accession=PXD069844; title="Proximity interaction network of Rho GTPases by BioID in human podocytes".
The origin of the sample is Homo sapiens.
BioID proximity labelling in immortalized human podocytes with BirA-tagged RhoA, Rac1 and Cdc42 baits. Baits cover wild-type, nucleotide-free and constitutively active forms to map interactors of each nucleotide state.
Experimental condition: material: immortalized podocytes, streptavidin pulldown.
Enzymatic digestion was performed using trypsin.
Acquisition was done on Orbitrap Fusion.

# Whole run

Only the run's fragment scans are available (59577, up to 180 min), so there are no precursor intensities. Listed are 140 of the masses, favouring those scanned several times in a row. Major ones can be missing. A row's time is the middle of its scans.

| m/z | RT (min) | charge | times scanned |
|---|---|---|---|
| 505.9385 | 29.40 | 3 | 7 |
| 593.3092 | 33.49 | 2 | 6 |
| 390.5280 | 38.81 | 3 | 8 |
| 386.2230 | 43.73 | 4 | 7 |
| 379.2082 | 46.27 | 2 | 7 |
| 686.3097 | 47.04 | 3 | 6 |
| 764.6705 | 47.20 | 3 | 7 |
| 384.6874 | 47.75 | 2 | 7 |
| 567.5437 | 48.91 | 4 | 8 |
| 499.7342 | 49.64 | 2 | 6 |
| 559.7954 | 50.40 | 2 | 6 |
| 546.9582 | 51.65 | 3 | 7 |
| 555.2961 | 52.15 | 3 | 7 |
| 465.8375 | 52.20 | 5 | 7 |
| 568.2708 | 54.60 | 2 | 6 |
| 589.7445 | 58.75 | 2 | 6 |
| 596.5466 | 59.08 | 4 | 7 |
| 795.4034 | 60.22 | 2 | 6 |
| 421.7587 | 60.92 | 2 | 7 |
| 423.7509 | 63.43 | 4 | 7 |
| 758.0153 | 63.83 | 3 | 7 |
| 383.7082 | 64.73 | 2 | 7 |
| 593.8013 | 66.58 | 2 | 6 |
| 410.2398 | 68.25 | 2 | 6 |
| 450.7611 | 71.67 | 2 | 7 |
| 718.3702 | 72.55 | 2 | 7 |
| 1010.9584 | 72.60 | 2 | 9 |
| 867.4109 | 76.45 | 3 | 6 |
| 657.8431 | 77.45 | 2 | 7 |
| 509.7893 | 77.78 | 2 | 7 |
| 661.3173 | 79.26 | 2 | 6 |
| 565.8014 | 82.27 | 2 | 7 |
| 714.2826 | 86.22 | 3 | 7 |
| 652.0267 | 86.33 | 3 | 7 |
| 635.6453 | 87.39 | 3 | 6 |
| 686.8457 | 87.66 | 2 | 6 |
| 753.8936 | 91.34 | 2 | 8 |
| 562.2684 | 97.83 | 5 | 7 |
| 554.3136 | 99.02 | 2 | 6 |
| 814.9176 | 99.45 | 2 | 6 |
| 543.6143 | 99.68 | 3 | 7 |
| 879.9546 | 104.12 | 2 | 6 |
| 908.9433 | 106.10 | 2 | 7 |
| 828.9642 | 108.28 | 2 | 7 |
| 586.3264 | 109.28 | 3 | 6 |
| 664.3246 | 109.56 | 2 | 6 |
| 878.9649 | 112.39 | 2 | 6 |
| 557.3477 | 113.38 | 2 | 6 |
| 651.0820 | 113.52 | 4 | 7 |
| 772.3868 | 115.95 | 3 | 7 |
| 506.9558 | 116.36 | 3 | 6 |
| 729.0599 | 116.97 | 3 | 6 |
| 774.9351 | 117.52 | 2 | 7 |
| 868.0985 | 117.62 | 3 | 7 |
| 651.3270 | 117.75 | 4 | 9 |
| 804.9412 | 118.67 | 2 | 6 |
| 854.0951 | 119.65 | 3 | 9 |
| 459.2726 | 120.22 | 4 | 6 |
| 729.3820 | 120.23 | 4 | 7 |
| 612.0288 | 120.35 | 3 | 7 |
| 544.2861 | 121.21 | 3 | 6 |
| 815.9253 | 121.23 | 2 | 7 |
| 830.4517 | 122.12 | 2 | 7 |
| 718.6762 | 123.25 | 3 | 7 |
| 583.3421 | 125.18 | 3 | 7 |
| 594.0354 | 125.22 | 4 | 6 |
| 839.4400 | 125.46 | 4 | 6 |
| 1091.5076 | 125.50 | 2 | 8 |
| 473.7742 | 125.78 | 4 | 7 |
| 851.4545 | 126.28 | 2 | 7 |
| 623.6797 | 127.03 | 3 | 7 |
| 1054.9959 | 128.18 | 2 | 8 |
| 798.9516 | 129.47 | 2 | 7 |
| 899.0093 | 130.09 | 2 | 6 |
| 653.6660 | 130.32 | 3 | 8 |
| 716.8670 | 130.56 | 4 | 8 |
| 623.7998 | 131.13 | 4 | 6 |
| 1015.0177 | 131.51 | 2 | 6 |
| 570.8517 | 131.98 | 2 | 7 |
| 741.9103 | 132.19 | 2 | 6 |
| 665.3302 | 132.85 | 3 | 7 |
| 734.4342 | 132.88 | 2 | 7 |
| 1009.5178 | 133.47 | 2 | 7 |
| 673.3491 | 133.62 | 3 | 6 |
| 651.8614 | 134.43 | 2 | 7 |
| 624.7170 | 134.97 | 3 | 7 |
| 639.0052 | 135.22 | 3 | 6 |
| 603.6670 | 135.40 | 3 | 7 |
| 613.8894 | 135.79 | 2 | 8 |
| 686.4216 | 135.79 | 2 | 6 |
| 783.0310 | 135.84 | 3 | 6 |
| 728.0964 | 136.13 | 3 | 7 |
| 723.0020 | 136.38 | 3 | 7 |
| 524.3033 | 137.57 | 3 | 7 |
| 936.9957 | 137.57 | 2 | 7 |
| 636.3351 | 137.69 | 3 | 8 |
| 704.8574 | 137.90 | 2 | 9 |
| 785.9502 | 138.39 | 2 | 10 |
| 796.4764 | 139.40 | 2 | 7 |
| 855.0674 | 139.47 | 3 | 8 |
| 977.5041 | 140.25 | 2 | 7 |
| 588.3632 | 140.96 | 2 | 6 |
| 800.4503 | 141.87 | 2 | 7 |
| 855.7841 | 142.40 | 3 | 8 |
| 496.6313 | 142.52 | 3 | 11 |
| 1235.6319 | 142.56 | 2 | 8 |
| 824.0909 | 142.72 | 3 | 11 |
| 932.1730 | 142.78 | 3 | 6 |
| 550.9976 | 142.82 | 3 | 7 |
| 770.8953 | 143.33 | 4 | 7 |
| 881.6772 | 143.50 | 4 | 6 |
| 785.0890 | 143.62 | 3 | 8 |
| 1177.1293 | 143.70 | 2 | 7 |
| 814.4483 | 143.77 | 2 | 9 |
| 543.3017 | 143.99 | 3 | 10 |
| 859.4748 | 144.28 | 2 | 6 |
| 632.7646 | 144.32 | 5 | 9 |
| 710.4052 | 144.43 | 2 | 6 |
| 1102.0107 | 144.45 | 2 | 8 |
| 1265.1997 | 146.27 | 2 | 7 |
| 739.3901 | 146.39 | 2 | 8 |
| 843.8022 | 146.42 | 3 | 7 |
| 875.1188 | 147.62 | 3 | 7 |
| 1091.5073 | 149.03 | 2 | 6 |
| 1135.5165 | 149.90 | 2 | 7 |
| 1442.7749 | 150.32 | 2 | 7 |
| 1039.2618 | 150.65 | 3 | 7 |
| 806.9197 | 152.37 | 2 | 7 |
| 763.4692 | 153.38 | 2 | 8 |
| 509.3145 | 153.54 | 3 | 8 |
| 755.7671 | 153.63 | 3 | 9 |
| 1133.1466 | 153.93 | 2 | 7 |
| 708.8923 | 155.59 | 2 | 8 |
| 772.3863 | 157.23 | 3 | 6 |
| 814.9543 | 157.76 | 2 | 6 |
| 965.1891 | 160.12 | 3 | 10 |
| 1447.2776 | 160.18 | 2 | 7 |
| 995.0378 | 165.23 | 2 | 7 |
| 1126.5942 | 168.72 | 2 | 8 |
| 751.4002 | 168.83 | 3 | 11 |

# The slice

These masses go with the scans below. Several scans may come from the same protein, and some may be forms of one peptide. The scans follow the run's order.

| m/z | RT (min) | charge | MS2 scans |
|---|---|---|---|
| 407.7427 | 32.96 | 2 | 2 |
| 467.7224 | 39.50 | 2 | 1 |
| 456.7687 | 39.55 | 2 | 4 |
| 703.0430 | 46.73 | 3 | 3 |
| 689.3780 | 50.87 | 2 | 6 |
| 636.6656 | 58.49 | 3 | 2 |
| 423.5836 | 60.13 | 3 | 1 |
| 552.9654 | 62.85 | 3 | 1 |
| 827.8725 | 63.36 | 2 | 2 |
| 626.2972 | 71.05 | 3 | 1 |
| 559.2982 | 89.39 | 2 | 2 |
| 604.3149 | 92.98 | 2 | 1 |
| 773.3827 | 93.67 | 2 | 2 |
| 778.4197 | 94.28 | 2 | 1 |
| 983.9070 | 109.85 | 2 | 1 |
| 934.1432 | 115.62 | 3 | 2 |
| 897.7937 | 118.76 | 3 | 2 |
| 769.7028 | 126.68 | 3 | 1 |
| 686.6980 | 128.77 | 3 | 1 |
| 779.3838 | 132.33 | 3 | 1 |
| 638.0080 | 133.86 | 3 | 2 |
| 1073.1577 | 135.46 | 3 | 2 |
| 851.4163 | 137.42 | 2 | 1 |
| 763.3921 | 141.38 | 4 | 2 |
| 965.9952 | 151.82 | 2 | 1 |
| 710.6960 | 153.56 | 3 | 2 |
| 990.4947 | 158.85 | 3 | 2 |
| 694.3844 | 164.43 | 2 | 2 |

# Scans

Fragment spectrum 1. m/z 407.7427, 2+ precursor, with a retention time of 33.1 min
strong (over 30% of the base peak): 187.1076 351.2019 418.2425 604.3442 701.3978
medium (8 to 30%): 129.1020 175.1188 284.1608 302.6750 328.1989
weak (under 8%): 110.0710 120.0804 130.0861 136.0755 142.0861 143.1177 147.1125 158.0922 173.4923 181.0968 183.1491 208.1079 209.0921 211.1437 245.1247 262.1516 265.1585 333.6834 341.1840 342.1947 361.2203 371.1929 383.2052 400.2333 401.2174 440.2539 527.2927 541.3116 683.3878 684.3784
First choice: IPK[Carboxymethyl]GVSR, 0.75
From: Large ribosomal subunit protein eL29 (RPL29, P47914), if the peptide is right
Identified fragments: y1-NH3+ = 158.09, y1+ = 175.12, a2+ = 183.15, int. VS = 187.11, b2+ = 211.14, y2-NH3+ = 245.12, y2+ = 262.15, int. PK[Carboxymethyl] = 284.16, y5++ = 302.68, int. PK[Carboxymethyl]G = 341.18, y6-H2O++ = 342.19, y6++ = 351.20, y3+ = 361.22, y4-H2O+ = 400.23, y4-NH3+ = 401.22, y4+ = 418.24, int. PK[Carboxymethyl]GV = 440.25, y5+ = 604.34, y6-H2O+ = 683.39, y6+ = 701.40

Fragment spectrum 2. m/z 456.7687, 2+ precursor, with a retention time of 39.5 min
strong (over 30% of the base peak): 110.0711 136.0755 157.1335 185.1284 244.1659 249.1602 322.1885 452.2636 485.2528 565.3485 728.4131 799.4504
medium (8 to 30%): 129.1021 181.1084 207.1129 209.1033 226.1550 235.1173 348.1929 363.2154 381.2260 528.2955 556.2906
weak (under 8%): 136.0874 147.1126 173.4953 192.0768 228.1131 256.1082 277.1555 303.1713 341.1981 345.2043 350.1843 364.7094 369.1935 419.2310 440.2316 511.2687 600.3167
First choice: LAYIAHPK, 0.99
From: Large ribosomal subunit protein eL29 (RPL29, P47914)
Identified fragments: H immonium = 110.07, y1-H2O+ = 129.10, Y immonium = 136.08, y1+ = 147.11, a2+ = 157.13, int. AH-CO = 181.11, b2+ = 185.13, int. AH = 209.10, y2-H2O+ = 226.16, y2+ = 244.17, int. YI-CO = 249.16, int. YI = 277.16, int. IAH = 322.19, b3+ = 348.19, y3-H2O+ = 363.22, y6++ = 364.71, y3+ = 381.23, int. AYIA = 419.23, y4+ = 452.26, int. YIAH = 485.25, y5+ = 565.35, y6+ = 728.41, y7+ = 799.45

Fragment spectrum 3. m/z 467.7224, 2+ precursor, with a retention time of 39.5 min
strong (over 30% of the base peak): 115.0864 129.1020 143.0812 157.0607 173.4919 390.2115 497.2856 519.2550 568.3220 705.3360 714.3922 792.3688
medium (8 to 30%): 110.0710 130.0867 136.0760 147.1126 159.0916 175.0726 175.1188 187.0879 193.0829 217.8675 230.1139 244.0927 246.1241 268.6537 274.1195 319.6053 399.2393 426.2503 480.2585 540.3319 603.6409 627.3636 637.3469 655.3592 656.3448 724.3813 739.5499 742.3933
First choice: AASWESQR, 0.99
From: Transcription termination factor 1 (TTF1, Q15361)
Identified fragments: a2+ = 115.09, b2+ = 143.08, W immonium = 159.09, y1+ = 175.12, b3+ = 230.11, y3+ = 390.21, y4+ = 519.26, y5+ = 705.34, y6+ = 792.37

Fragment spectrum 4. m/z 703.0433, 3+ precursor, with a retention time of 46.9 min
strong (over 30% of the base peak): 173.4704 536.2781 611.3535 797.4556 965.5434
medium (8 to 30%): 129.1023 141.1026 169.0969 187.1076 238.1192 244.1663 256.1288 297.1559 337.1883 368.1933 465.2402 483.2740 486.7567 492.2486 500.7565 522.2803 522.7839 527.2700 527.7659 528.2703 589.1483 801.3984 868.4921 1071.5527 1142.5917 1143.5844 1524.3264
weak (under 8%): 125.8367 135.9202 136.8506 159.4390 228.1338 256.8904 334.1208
First choice: AKDQTK[Carboxymethyl]AQAAAPASVPAQAPK, 0.30; alternatively AK[Carboxymethyl]DQTKAQAAAPASVPAQAPK, 0.10
The peaks do not settle the modification site.
From: Large ribosomal subunit protein eL29 (RPL29, P47914), if the peptide is right
Identified fragments (best match): y1-H2O+ = 129.10, int. AP-CO = 141.10, int. AP = 169.10, int. SV = 187.11, int. PAS-H2O = 238.12, y2+ = 244.17, int. PAS = 256.13, b3-H2O+ = 297.16, int. PAQA = 368.19, b8++ = 465.24, y10++ = 483.27, b9-NH3++ = 492.25, b9++ = 500.76, b10-H2O++ = 527.27, b10-NH3++ = 527.77, b10++ = 536.28, y6+ = 611.35, y8+ = 797.46, y9+ = 868.49, y10+ = 965.54, b10+ = 1071.55, b11+ = 1142.59

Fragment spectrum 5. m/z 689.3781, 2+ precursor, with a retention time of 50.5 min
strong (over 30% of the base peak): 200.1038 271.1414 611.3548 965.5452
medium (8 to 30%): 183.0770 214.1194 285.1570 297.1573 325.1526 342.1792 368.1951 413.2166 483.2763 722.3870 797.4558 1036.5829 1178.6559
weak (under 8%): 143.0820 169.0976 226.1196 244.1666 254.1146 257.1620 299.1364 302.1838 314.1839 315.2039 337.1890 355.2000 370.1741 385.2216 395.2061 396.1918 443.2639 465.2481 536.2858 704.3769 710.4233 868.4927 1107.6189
First choice: AQAAAPASVPAQAPK, 0.99
From: Large ribosomal subunit protein eL29 (RPL29, P47914)
Identified fragments: int. AA = 143.08, int. AP = 169.10, b2-NH3+ = 183.08, b2+ = 200.10, int. AAA = 214.12, y2+ = 244.17, b3-NH3+ = 254.11, b3+ = 271.14, int. PAQ = 297.16, a4+ = 314.18, y3+ = 315.20, b4-NH3+ = 325.15, b4+ = 342.18, int. PASV = 355.20, int. PAQA = 368.20, a5+ = 385.22, b5-H2O+ = 395.21, b5-NH3+ = 396.19, b5+ = 413.22, y4+ = 443.26, int. PAQAP = 465.25, y10++ = 483.28, y6+ = 611.35, y7+ = 710.42, y8+ = 797.46, y9+ = 868.49, y10+ = 965.55, y11+ = 1036.58, y12+ = 1107.62, y13+ = 1178.66

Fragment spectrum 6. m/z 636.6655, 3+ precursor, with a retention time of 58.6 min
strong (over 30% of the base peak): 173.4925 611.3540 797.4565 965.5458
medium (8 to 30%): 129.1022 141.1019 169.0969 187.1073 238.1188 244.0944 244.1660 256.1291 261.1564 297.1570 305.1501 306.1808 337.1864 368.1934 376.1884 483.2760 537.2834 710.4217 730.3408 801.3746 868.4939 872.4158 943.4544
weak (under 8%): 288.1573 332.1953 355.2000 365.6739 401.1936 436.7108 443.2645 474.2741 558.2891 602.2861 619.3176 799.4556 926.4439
Against scan 5, the neutral mass is about 530.23 Da heavier. Shared peaks include that scan's y2+, y4+, y6+, y7+, y8+, y9+, y10+ and y10++. Shifted by that mass: scan 5's b2+ to 730.34 (b6+ here), b3+ to 801.37 (b7+ here), b4+ to 872.42 (b8+ here), b5+ to 943.45 (b9+ here).
First choice: DQTK[Carboxymethyl]AQAAAPASVPAQAPK, 0.70
From: Large ribosomal subunit protein eL29 (RPL29, P47914), if the peptide is right
Identified fragments: y1-H2O+ = 129.10, int. AP-CO = 141.10, int. AP = 169.10, int. SV = 187.11, int. PAS-H2O = 238.12, b2+ = 244.09, y2+ = 244.17, int. PAS = 256.13, int. TK[Carboxymethyl] = 288.16, int. PAQ = 297.16, y6++ = 306.18, int. PASV = 355.20, b6++ = 365.67, int. PAQA = 368.19, b7++ = 401.19, b8++ = 436.71, y4+ = 443.26, y10-H2O++ = 474.27, y10++ = 483.28, b5+ = 602.29, y6+ = 611.35, y7+ = 710.42, b6+ = 730.34, y8+ = 797.46, b7+ = 801.37, y9+ = 868.49, b8+ = 872.42, b9+ = 943.45, y10+ = 965.55

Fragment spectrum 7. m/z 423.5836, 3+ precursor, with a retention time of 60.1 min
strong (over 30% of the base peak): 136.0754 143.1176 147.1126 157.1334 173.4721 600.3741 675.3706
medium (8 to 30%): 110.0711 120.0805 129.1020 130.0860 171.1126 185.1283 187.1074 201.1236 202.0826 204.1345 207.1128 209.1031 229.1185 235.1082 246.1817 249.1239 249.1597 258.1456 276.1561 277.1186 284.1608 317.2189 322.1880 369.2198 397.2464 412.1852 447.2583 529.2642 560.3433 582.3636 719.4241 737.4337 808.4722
Compared with scan 2, this peptide measures about 356.21 Da heavier. The peaks in common include scan 2's b2+ and y1+. Moved by the same mass: that scan's y2+ to 600.37 (y5+ here), y3+ to 737.43 (y6+ here), y4+ to 808.47 (y7+ here).
First choice: LAYIAHPK[Carboxymethyl]LGK, 0.75
From: Large ribosomal subunit protein eL29 (RPL29, P47914), if the peptide is right
Identified fragments: H immonium = 110.07, y1-H2O+ = 129.10, y1-NH3+ = 130.09, Y immonium = 136.08, y1+ = 147.11, a2+ = 157.13, b2+ = 185.13, y2-NH3+ = 187.11, y2+ = 204.13, y3+ = 317.22, int. IAH = 322.19, y6++ = 369.22, int. PK[Carboxymethyl]L = 397.25, y5+ = 600.37, y6+ = 737.43, y7+ = 808.47

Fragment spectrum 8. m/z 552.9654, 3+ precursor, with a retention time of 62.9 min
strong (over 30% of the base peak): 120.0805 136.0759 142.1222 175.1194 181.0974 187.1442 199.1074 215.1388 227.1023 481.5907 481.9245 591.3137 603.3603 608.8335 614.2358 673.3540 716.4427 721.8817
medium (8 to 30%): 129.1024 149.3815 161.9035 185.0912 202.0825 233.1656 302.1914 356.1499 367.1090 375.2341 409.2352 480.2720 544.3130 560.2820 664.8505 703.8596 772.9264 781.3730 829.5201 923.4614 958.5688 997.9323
First choice: LTPEEEEILNK[Carboxymethyl]KR, 0.40; alternatively LTPEEEEILNKK[Carboxymethyl]R, 0.35
The peaks do not settle the modification site.
From: Small ribosomal subunit protein eS8 (RPS8, P62241), if the peptide is right
Identified fragments (best match): y1+ = 175.12, a2+ = 187.14, b2+ = 215.14, y11+++ = 481.59, y11+++ isotope = 481.92, y8++ = 544.31, y4+ = 603.36, y9++ = 608.83, int. PEEEE = 614.24, y10-NH3++ = 664.85, y10++ = 673.35, y5+ = 716.44, y11++ = 721.88, y6+ = 829.52, y7+ = 958.57

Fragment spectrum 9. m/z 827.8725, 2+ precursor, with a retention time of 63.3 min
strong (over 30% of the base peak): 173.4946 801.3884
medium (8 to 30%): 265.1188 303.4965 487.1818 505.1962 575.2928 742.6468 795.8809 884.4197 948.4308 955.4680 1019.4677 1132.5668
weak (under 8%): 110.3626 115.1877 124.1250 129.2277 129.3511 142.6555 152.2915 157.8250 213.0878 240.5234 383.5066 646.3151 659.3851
First choice: EYETLAM[Oxidation]PEGSQAGR, 0.90
From: Transcription termination factor 1 (TTF1, Q15361)
Identified fragments: a2+ = 265.12, b4-H2O+ = 505.20, y6+ = 575.29, y8+ = 801.39, y9-CH4SO+ = 884.42, y9+ = 948.43, y10+ = 1019.47

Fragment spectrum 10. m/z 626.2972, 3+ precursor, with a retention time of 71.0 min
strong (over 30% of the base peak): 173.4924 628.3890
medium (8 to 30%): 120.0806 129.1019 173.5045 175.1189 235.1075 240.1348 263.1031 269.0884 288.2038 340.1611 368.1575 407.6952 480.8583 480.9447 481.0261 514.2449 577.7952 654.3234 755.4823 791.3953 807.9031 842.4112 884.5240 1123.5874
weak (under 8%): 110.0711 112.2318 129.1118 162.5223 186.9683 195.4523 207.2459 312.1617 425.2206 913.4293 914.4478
First choice: FDTTC[Carboxymethyl]KPLASTTQYSR, 0.90
From: Myoferlin (MYOF, Q9NZM1)
Identified fragments: F immonium = 120.08, y1+ = 175.12, a2+ = 235.11, b2+ = 263.10, y3+ = 425.22, y5+ = 654.32, y14++ = 807.90, y7+ = 842.41, y8+ = 913.43, y10+ = 1123.59

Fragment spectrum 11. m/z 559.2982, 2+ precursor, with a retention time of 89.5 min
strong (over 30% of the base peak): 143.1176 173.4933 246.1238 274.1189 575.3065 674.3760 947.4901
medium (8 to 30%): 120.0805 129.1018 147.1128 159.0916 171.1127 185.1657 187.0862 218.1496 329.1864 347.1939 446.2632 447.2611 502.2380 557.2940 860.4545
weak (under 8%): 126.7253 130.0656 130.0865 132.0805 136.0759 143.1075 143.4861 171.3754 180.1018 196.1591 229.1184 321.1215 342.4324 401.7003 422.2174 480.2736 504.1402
First choice: GISWVEVEAK, 0.99
From: Transcription termination factor 1 (TTF1, Q15361)
Identified fragments: y1-H2O+ = 129.10, y1-NH3+ = 130.09, a2+ = 143.12, y1+ = 147.11, W immonium = 159.09, b2+ = 171.11, y2+ = 218.15, int. VE = 229.12, int. SW-CO = 246.12, int. SW = 274.12, y3-H2O+ = 329.19, y3+ = 347.19, y7-NH3++ = 422.22, y4+ = 446.26, y5-H2O+ = 557.29, y5+ = 575.31, y6+ = 674.38, y7+ = 860.45, y8+ = 947.49

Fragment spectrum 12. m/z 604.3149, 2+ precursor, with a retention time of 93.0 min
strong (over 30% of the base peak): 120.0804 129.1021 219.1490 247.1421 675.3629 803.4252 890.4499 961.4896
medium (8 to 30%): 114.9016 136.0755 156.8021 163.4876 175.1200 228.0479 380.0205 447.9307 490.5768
First choice: VFASQWLNSR, 0.99
From: DDB1- and CUL4-associated factor 12-like protein 1 (DCAF12L1, Q5VU92)
Identified fragments: F immonium = 120.08, y1+ = 175.12, a2+ = 219.15, b2+ = 247.14, y5+ = 675.36, y6+ = 803.43, y7+ = 890.45, y8+ = 961.49

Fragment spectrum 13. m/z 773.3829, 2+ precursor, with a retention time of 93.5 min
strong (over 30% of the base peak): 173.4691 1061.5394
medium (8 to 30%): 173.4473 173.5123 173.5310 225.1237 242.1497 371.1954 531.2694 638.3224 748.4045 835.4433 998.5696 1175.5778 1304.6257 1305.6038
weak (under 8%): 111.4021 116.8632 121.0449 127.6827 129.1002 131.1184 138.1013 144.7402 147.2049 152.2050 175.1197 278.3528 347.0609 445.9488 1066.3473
First choice: LQENPESC[Carboxymethyl]LSIVR, 0.99
From: Transcription termination factor 1 (TTF1, Q15361)
Identified fragments: y1+ = 175.12, b2-NH3+ = 225.12, b2+ = 242.15, b3+ = 371.20, y9++ = 531.27, y6+ = 748.40, y7+ = 835.44, y9+ = 1061.54, y10+ = 1175.58, y11+ = 1304.63

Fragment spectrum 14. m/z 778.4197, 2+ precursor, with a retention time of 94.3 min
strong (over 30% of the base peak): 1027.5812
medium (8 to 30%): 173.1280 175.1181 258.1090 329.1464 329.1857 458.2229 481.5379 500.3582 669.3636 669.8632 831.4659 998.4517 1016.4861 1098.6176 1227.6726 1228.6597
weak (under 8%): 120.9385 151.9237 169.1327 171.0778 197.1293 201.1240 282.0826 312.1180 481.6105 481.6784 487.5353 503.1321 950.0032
First choice: SIQEAPVSEDLVIR, 0.99
From: Torsin-1A-interacting protein 1 (TOR1AIP1, Q5JTV8)
Identified fragments: int. PV-CO = 169.13, a2+ = 173.13, y1+ = 175.12, int. PV = 197.13, b2+ = 201.12, int. QE = 258.11, int. QEA = 329.15, b3+ = 329.19, b4+ = 458.22, y4+ = 500.36, y12-H2O++ = 669.36, y12-H2O++ isotope = 669.86, y7+ = 831.47, y9+ = 1027.58, y10+ = 1098.62, y11+ = 1227.67

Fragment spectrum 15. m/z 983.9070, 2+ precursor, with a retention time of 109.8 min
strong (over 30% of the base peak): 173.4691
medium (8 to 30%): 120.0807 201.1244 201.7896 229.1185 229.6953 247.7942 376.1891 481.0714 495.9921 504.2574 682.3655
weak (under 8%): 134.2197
First choice: DIFYYEDDSEGEDIEK, 0.60
From: Transcription termination factor 1 (TTF1, Q15361), if the peptide is right
Identified fragments: F immonium = 120.08, a2+ = 201.12, b2+ = 229.12, b3+ = 376.19, y4+ = 504.26

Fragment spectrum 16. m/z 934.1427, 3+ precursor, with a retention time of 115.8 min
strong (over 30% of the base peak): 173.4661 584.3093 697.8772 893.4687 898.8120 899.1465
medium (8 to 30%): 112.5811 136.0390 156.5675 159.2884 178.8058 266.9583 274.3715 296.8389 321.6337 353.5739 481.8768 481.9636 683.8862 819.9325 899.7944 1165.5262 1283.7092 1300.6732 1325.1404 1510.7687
First choice: not identified

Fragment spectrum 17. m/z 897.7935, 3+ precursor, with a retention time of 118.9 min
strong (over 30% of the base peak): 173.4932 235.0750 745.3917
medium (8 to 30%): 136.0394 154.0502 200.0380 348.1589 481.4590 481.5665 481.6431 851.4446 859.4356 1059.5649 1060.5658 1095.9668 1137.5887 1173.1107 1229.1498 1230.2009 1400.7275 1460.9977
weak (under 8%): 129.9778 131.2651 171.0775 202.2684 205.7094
First choice: SM[Oxidation]IASTAITVHYLDLSLNPSGEVTR, 0.60
From: CD166 antigen (ALCAM, Q13740), if the peptide is right
Identified fragments: b2-CH4SO+ = 171.08, b2+ = 235.08, b3+ = 348.16, y7+ = 745.39, b16-H2O++ = 851.44, y8+ = 859.44, y23++ = 1229.15, y13+ = 1400.73

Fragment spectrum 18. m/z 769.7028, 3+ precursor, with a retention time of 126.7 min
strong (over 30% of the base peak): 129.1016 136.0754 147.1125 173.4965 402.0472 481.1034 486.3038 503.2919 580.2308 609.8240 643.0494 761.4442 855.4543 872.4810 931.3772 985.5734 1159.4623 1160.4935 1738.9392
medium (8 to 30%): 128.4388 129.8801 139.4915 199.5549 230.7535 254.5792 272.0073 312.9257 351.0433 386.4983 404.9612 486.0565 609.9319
First choice: DFSSHDEINNYLQQIDQLK, 0.90
From: Golgin subfamily B member 1 (GOLGB1, Q14789)
Identified fragments: y1-H2O+ = 129.10, Y immonium = 136.08, y1+ = 147.11, b10++ = 580.23, y7-NH3+ = 855.45, y7+ = 872.48, b8+ = 931.38, y8+ = 985.57, b10+ = 1159.46

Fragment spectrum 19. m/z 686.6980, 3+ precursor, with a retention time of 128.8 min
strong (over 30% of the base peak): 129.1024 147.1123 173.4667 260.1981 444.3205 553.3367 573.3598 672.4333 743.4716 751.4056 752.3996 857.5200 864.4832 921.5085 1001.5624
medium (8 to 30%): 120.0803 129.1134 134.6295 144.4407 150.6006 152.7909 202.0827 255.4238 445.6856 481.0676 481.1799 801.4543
First choice: IEDAKESQRSGNVAELALK, 0.85
From: Nuclear autoantigenic sperm protein (NASP, P49321)
Identified fragments: y1-H2O+ = 129.10, R immonium = 129.11, y1+ = 147.11, y2+ = 260.20, y4+ = 444.32, y5+ = 573.36, y7+ = 743.47, y14++ = 751.41, y8+ = 857.52, y10+ = 1001.56

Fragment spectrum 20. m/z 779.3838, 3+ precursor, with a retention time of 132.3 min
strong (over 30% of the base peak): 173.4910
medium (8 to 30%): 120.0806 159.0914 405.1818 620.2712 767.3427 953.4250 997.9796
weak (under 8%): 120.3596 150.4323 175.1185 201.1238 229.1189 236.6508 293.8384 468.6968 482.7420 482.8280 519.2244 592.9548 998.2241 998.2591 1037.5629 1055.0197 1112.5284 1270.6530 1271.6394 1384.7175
First choice: LDLPNRPETSFLWFTNPC[Carboxymethyl]K, 0.90
From: Myoferlin (MYOF, Q9NZM1)
Identified fragments: F immonium = 120.08, W immonium = 159.09, a2+ = 201.12, b2+ = 229.12, y3+ = 405.18, y7-NH3++ = 468.70, y4+ = 519.22, y5+ = 620.27, y6+ = 767.34, y7+ = 953.43, y16++ = 997.98, b11+ = 1270.65

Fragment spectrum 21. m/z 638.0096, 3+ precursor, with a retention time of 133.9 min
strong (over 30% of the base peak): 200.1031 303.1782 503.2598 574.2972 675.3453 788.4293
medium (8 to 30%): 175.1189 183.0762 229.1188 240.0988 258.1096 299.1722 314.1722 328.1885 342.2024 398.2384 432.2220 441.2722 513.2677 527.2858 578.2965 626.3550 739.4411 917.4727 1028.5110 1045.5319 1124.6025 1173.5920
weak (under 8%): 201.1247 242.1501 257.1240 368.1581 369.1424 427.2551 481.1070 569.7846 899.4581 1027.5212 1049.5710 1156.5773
First choice: AQVVDLLQQELTAAEQR, 0.99
From: Golgin subfamily B member 1 (GOLGB1, Q14789)
Identified fragments: y1+ = 175.12, b2-NH3+ = 183.08, b2+ = 200.10, int. DL-CO = 201.12, int. DL = 229.12, int. QE-H2O = 240.10, int. LQ = 242.15, int. QQ = 257.12, int. QE = 258.11, b3+ = 299.17, y2+ = 303.18, int. VVD = 314.17, int. VDL = 328.19, int. DLL = 342.20, b4+ = 398.24, int. VVDL = 427.26, y3+ = 432.22, int. VDLL = 441.27, y4+ = 503.26, b5+ = 513.27, y5+ = 574.30, y10-H2O++ = 578.30, b6+ = 626.36, y6+ = 675.35, b7+ = 739.44, y7+ = 788.43, y8-H2O+ = 899.46, y8+ = 917.47, y9-H2O+ = 1027.52, y9-NH3+ = 1028.51, y9+ = 1045.53, b10+ = 1124.60, y10+ = 1173.59

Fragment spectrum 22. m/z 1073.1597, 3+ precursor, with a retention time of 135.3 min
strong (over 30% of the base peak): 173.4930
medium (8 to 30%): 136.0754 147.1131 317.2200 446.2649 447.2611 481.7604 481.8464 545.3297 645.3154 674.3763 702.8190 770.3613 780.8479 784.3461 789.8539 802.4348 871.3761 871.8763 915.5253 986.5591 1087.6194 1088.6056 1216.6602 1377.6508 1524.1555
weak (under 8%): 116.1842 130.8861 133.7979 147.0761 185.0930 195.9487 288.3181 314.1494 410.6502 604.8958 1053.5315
First choice: SSPSFSSLHYQDAGNYVC[Carboxymethyl]ETALQEVEGLK, 0.90
From: CD166 antigen (ALCAM, Q13740)
Identified fragments: Y immonium = 136.08, a2+ = 147.08, y1+ = 147.11, int. SP = 185.09, y3+ = 317.22, y4+ = 446.26, y5+ = 545.33, y6+ = 674.38, b15-H2O++ = 780.85, b15++ = 789.85, y7+ = 802.43, b16++ = 871.38, b16++ isotope = 871.88, y8+ = 915.53, y9+ = 986.56, y10+ = 1087.62, y11+ = 1216.66, y12+ = 1377.65

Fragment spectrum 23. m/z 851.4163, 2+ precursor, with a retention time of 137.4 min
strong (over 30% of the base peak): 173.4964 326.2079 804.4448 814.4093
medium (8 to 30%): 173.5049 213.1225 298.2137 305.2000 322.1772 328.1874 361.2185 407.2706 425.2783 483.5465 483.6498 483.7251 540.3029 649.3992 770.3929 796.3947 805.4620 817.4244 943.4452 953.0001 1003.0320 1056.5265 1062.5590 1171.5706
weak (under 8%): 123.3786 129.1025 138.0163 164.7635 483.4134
First choice: unidentified

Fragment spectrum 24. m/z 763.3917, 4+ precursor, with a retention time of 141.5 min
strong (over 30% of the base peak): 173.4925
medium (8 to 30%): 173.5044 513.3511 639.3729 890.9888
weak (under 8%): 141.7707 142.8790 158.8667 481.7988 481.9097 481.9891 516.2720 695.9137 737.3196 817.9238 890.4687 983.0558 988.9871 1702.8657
First choice: unknown

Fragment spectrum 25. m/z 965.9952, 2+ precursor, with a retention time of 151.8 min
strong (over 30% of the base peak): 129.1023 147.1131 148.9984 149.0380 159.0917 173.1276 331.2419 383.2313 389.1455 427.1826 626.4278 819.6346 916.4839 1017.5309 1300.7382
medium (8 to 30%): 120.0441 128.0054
First choice: WDSLEGLLTC[Carboxymethyl]EPGLLVK, 0.90
From: Ankyrin repeat domain-containing protein SOWAHC (SOWAHC, Q53LP3)
Identified fragments: y1-H2O+ = 129.10, y1+ = 147.11, W immonium = 159.09, b3+ = 389.15, y6+ = 626.43, y8+ = 916.48, y9+ = 1017.53

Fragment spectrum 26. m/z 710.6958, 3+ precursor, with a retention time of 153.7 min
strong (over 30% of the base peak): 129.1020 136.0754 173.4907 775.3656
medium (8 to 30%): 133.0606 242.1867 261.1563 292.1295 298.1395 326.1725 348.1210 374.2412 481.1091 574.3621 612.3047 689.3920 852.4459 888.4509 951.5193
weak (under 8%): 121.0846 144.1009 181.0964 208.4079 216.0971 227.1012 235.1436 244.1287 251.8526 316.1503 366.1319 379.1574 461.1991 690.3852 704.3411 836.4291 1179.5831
First choice: APEVSQYIYQVYDSILKN, 0.99
From: AP-2 complex subunit beta (AP2B1, P63010)
Identified fragments: y1+ = 133.06, Y immonium = 136.08, int. SQ = 216.10, int. LK = 242.19, y2-NH3+ = 244.13, y2+ = 261.16, int. QY = 292.13, b3+ = 298.14, int. EVS = 316.15, int. PEV = 326.17, int. YDS-H2O = 348.12, int. YDS = 366.13, y3+ = 374.24, y5+ = 574.36, b6+ = 612.30, y6+ = 689.39, b7+ = 775.37, y7+ = 852.45, b8+ = 888.45, y8+ = 951.52, b10+ = 1179.58

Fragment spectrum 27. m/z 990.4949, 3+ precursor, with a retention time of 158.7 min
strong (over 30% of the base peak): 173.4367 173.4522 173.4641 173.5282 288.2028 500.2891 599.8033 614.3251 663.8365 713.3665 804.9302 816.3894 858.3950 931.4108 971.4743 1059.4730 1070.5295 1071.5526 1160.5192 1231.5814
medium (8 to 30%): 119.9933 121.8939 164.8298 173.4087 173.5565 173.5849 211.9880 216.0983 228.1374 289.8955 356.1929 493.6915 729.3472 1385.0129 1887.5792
First choice: K[Carboxymethyl]PSETQELVQQVLSLATQDSDNPDLR, 0.65
From: AP-2 complex subunit beta (AP2B1, P63010), if the peptide is right
Identified fragments: y2+ = 288.20, int. VQQ = 356.19, y4+ = 500.29, b10++ = 599.80, y5+ = 614.33, b11++ = 663.84, b12++ = 713.37, b6+ = 729.35, y7+ = 816.39, b7+ = 858.40, y8+ = 931.41, b8+ = 971.47, y9+ = 1059.47, b9+ = 1070.53, y10+ = 1160.52

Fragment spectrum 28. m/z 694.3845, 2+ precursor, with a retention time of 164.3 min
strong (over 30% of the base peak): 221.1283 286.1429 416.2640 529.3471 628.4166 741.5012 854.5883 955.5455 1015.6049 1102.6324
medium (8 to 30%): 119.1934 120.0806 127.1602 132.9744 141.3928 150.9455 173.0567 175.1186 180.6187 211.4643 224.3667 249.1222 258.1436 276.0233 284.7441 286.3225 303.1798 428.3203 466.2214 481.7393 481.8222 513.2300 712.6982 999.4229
First choice: DGLSC[Carboxymethyl]LIVLLQR, 0.99
From: HEAT repeat-containing protein 1 (HEATR1, Q9H583)
Identified fragments: b2+ = 173.06, y1+ = 175.12, a3+ = 258.14, b3+ = 286.14, y2+ = 303.18, y3+ = 416.26, y4+ = 529.35, y5+ = 628.42, y6+ = 741.50, y7+ = 854.59, y8+ = 1015.60, y9+ = 1102.63

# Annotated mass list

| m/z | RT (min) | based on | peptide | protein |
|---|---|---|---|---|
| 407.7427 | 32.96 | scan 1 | IPK[Carboxymethyl]GVSR (uncertain) | RPL29, if the peptide is right |
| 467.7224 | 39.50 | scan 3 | AASWESQR | TTF1 |
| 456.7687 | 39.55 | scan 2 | LAYIAHPK | RPL29 |
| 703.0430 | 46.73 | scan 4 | AKDQTK[Carboxymethyl]AQAAAPASVPAQAPK (only a guess) | RPL29, if the peptide is right |
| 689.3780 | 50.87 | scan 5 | AQAAAPASVPAQAPK | RPL29 |
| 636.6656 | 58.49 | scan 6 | DQTK[Carboxymethyl]AQAAAPASVPAQAPK (uncertain) | RPL29, if the peptide is right |
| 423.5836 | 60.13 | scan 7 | LAYIAHPK[Carboxymethyl]LGK (uncertain) | RPL29, if the peptide is right |
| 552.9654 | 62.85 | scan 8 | LTPEEEEILNK[Carboxymethyl]KR (only a guess) | RPS8, if the peptide is right |
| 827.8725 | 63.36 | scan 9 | EYETLAM[Oxidation]PEGSQAGR | TTF1 |
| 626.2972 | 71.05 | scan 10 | FDTTC[Carboxymethyl]KPLASTTQYSR | MYOF |
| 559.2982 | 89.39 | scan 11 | GISWVEVEAK | TTF1 |
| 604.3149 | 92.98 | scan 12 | VFASQWLNSR | DCAF12L1 |
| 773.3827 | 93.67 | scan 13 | LQENPESC[Carboxymethyl]LSIVR | TTF1 |
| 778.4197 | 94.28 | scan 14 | SIQEAPVSEDLVIR | TOR1AIP1 |
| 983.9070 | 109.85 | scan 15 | DIFYYEDDSEGEDIEK (uncertain) | TTF1, if the peptide is right |
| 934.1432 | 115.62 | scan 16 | unknown | - |
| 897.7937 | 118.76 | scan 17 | SM[Oxidation]IASTAITVHYLDLSLNPSGEVTR (uncertain) | ALCAM, if the peptide is right |
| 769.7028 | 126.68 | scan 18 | DFSSHDEINNYLQQIDQLK | GOLGB1 |
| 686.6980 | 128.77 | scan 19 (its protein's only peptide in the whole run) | IEDAKESQRSGNVAELALK | NASP (rests on one peptide) |
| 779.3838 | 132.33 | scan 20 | LDLPNRPETSFLWFTNPC[Carboxymethyl]K | MYOF |
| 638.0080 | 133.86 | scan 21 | AQVVDLLQQELTAAEQR | GOLGB1 |
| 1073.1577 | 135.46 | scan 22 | SSPSFSSLHYQDAGNYVC[Carboxymethyl]ETALQEVEGLK | ALCAM |
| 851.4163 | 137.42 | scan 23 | unknown | - |
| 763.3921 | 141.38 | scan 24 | unknown | - |
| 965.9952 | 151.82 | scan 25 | WDSLEGLLTC[Carboxymethyl]EPGLLVK | SOWAHC |
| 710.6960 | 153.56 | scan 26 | APEVSQYIYQVYDSILKN | AP2B1 |
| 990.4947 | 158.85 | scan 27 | K[Carboxymethyl]PSETQELVQQVLSLATQDSDNPDLR (uncertain) | AP2B1, if the peptide is right |
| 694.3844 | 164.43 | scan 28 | DGLSC[Carboxymethyl]LIVLLQR | HEATR1 |

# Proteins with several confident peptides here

- Scans 2 and 5: 2 peptides of Large ribosomal subunit protein eL29 (RPL29, P47914). These scans cover residues 96-103 and 135-149 of its 159 residues. Scans 1, 4, 6 and 7 may belong here too.
- Scans 3, 9, 11 and 13: 4 peptides of Transcription termination factor 1 (TTF1, Q15361). These scans cover residues 175-182, 230-244, 701-713 and 719-728 of its 905 residues. Scan 15 may belong here too.
- Scans 10 and 20: 2 peptides of Myoferlin (MYOF, Q9NZM1). These scans cover residues 606-621 and 1996-2014 of its 2061 residues.
- Scans 18 and 21: 2 peptides of Golgin subfamily B member 1 (GOLGB1, Q14789). These scans cover residues 272-288 and 1828-1846 of its 3259 residues.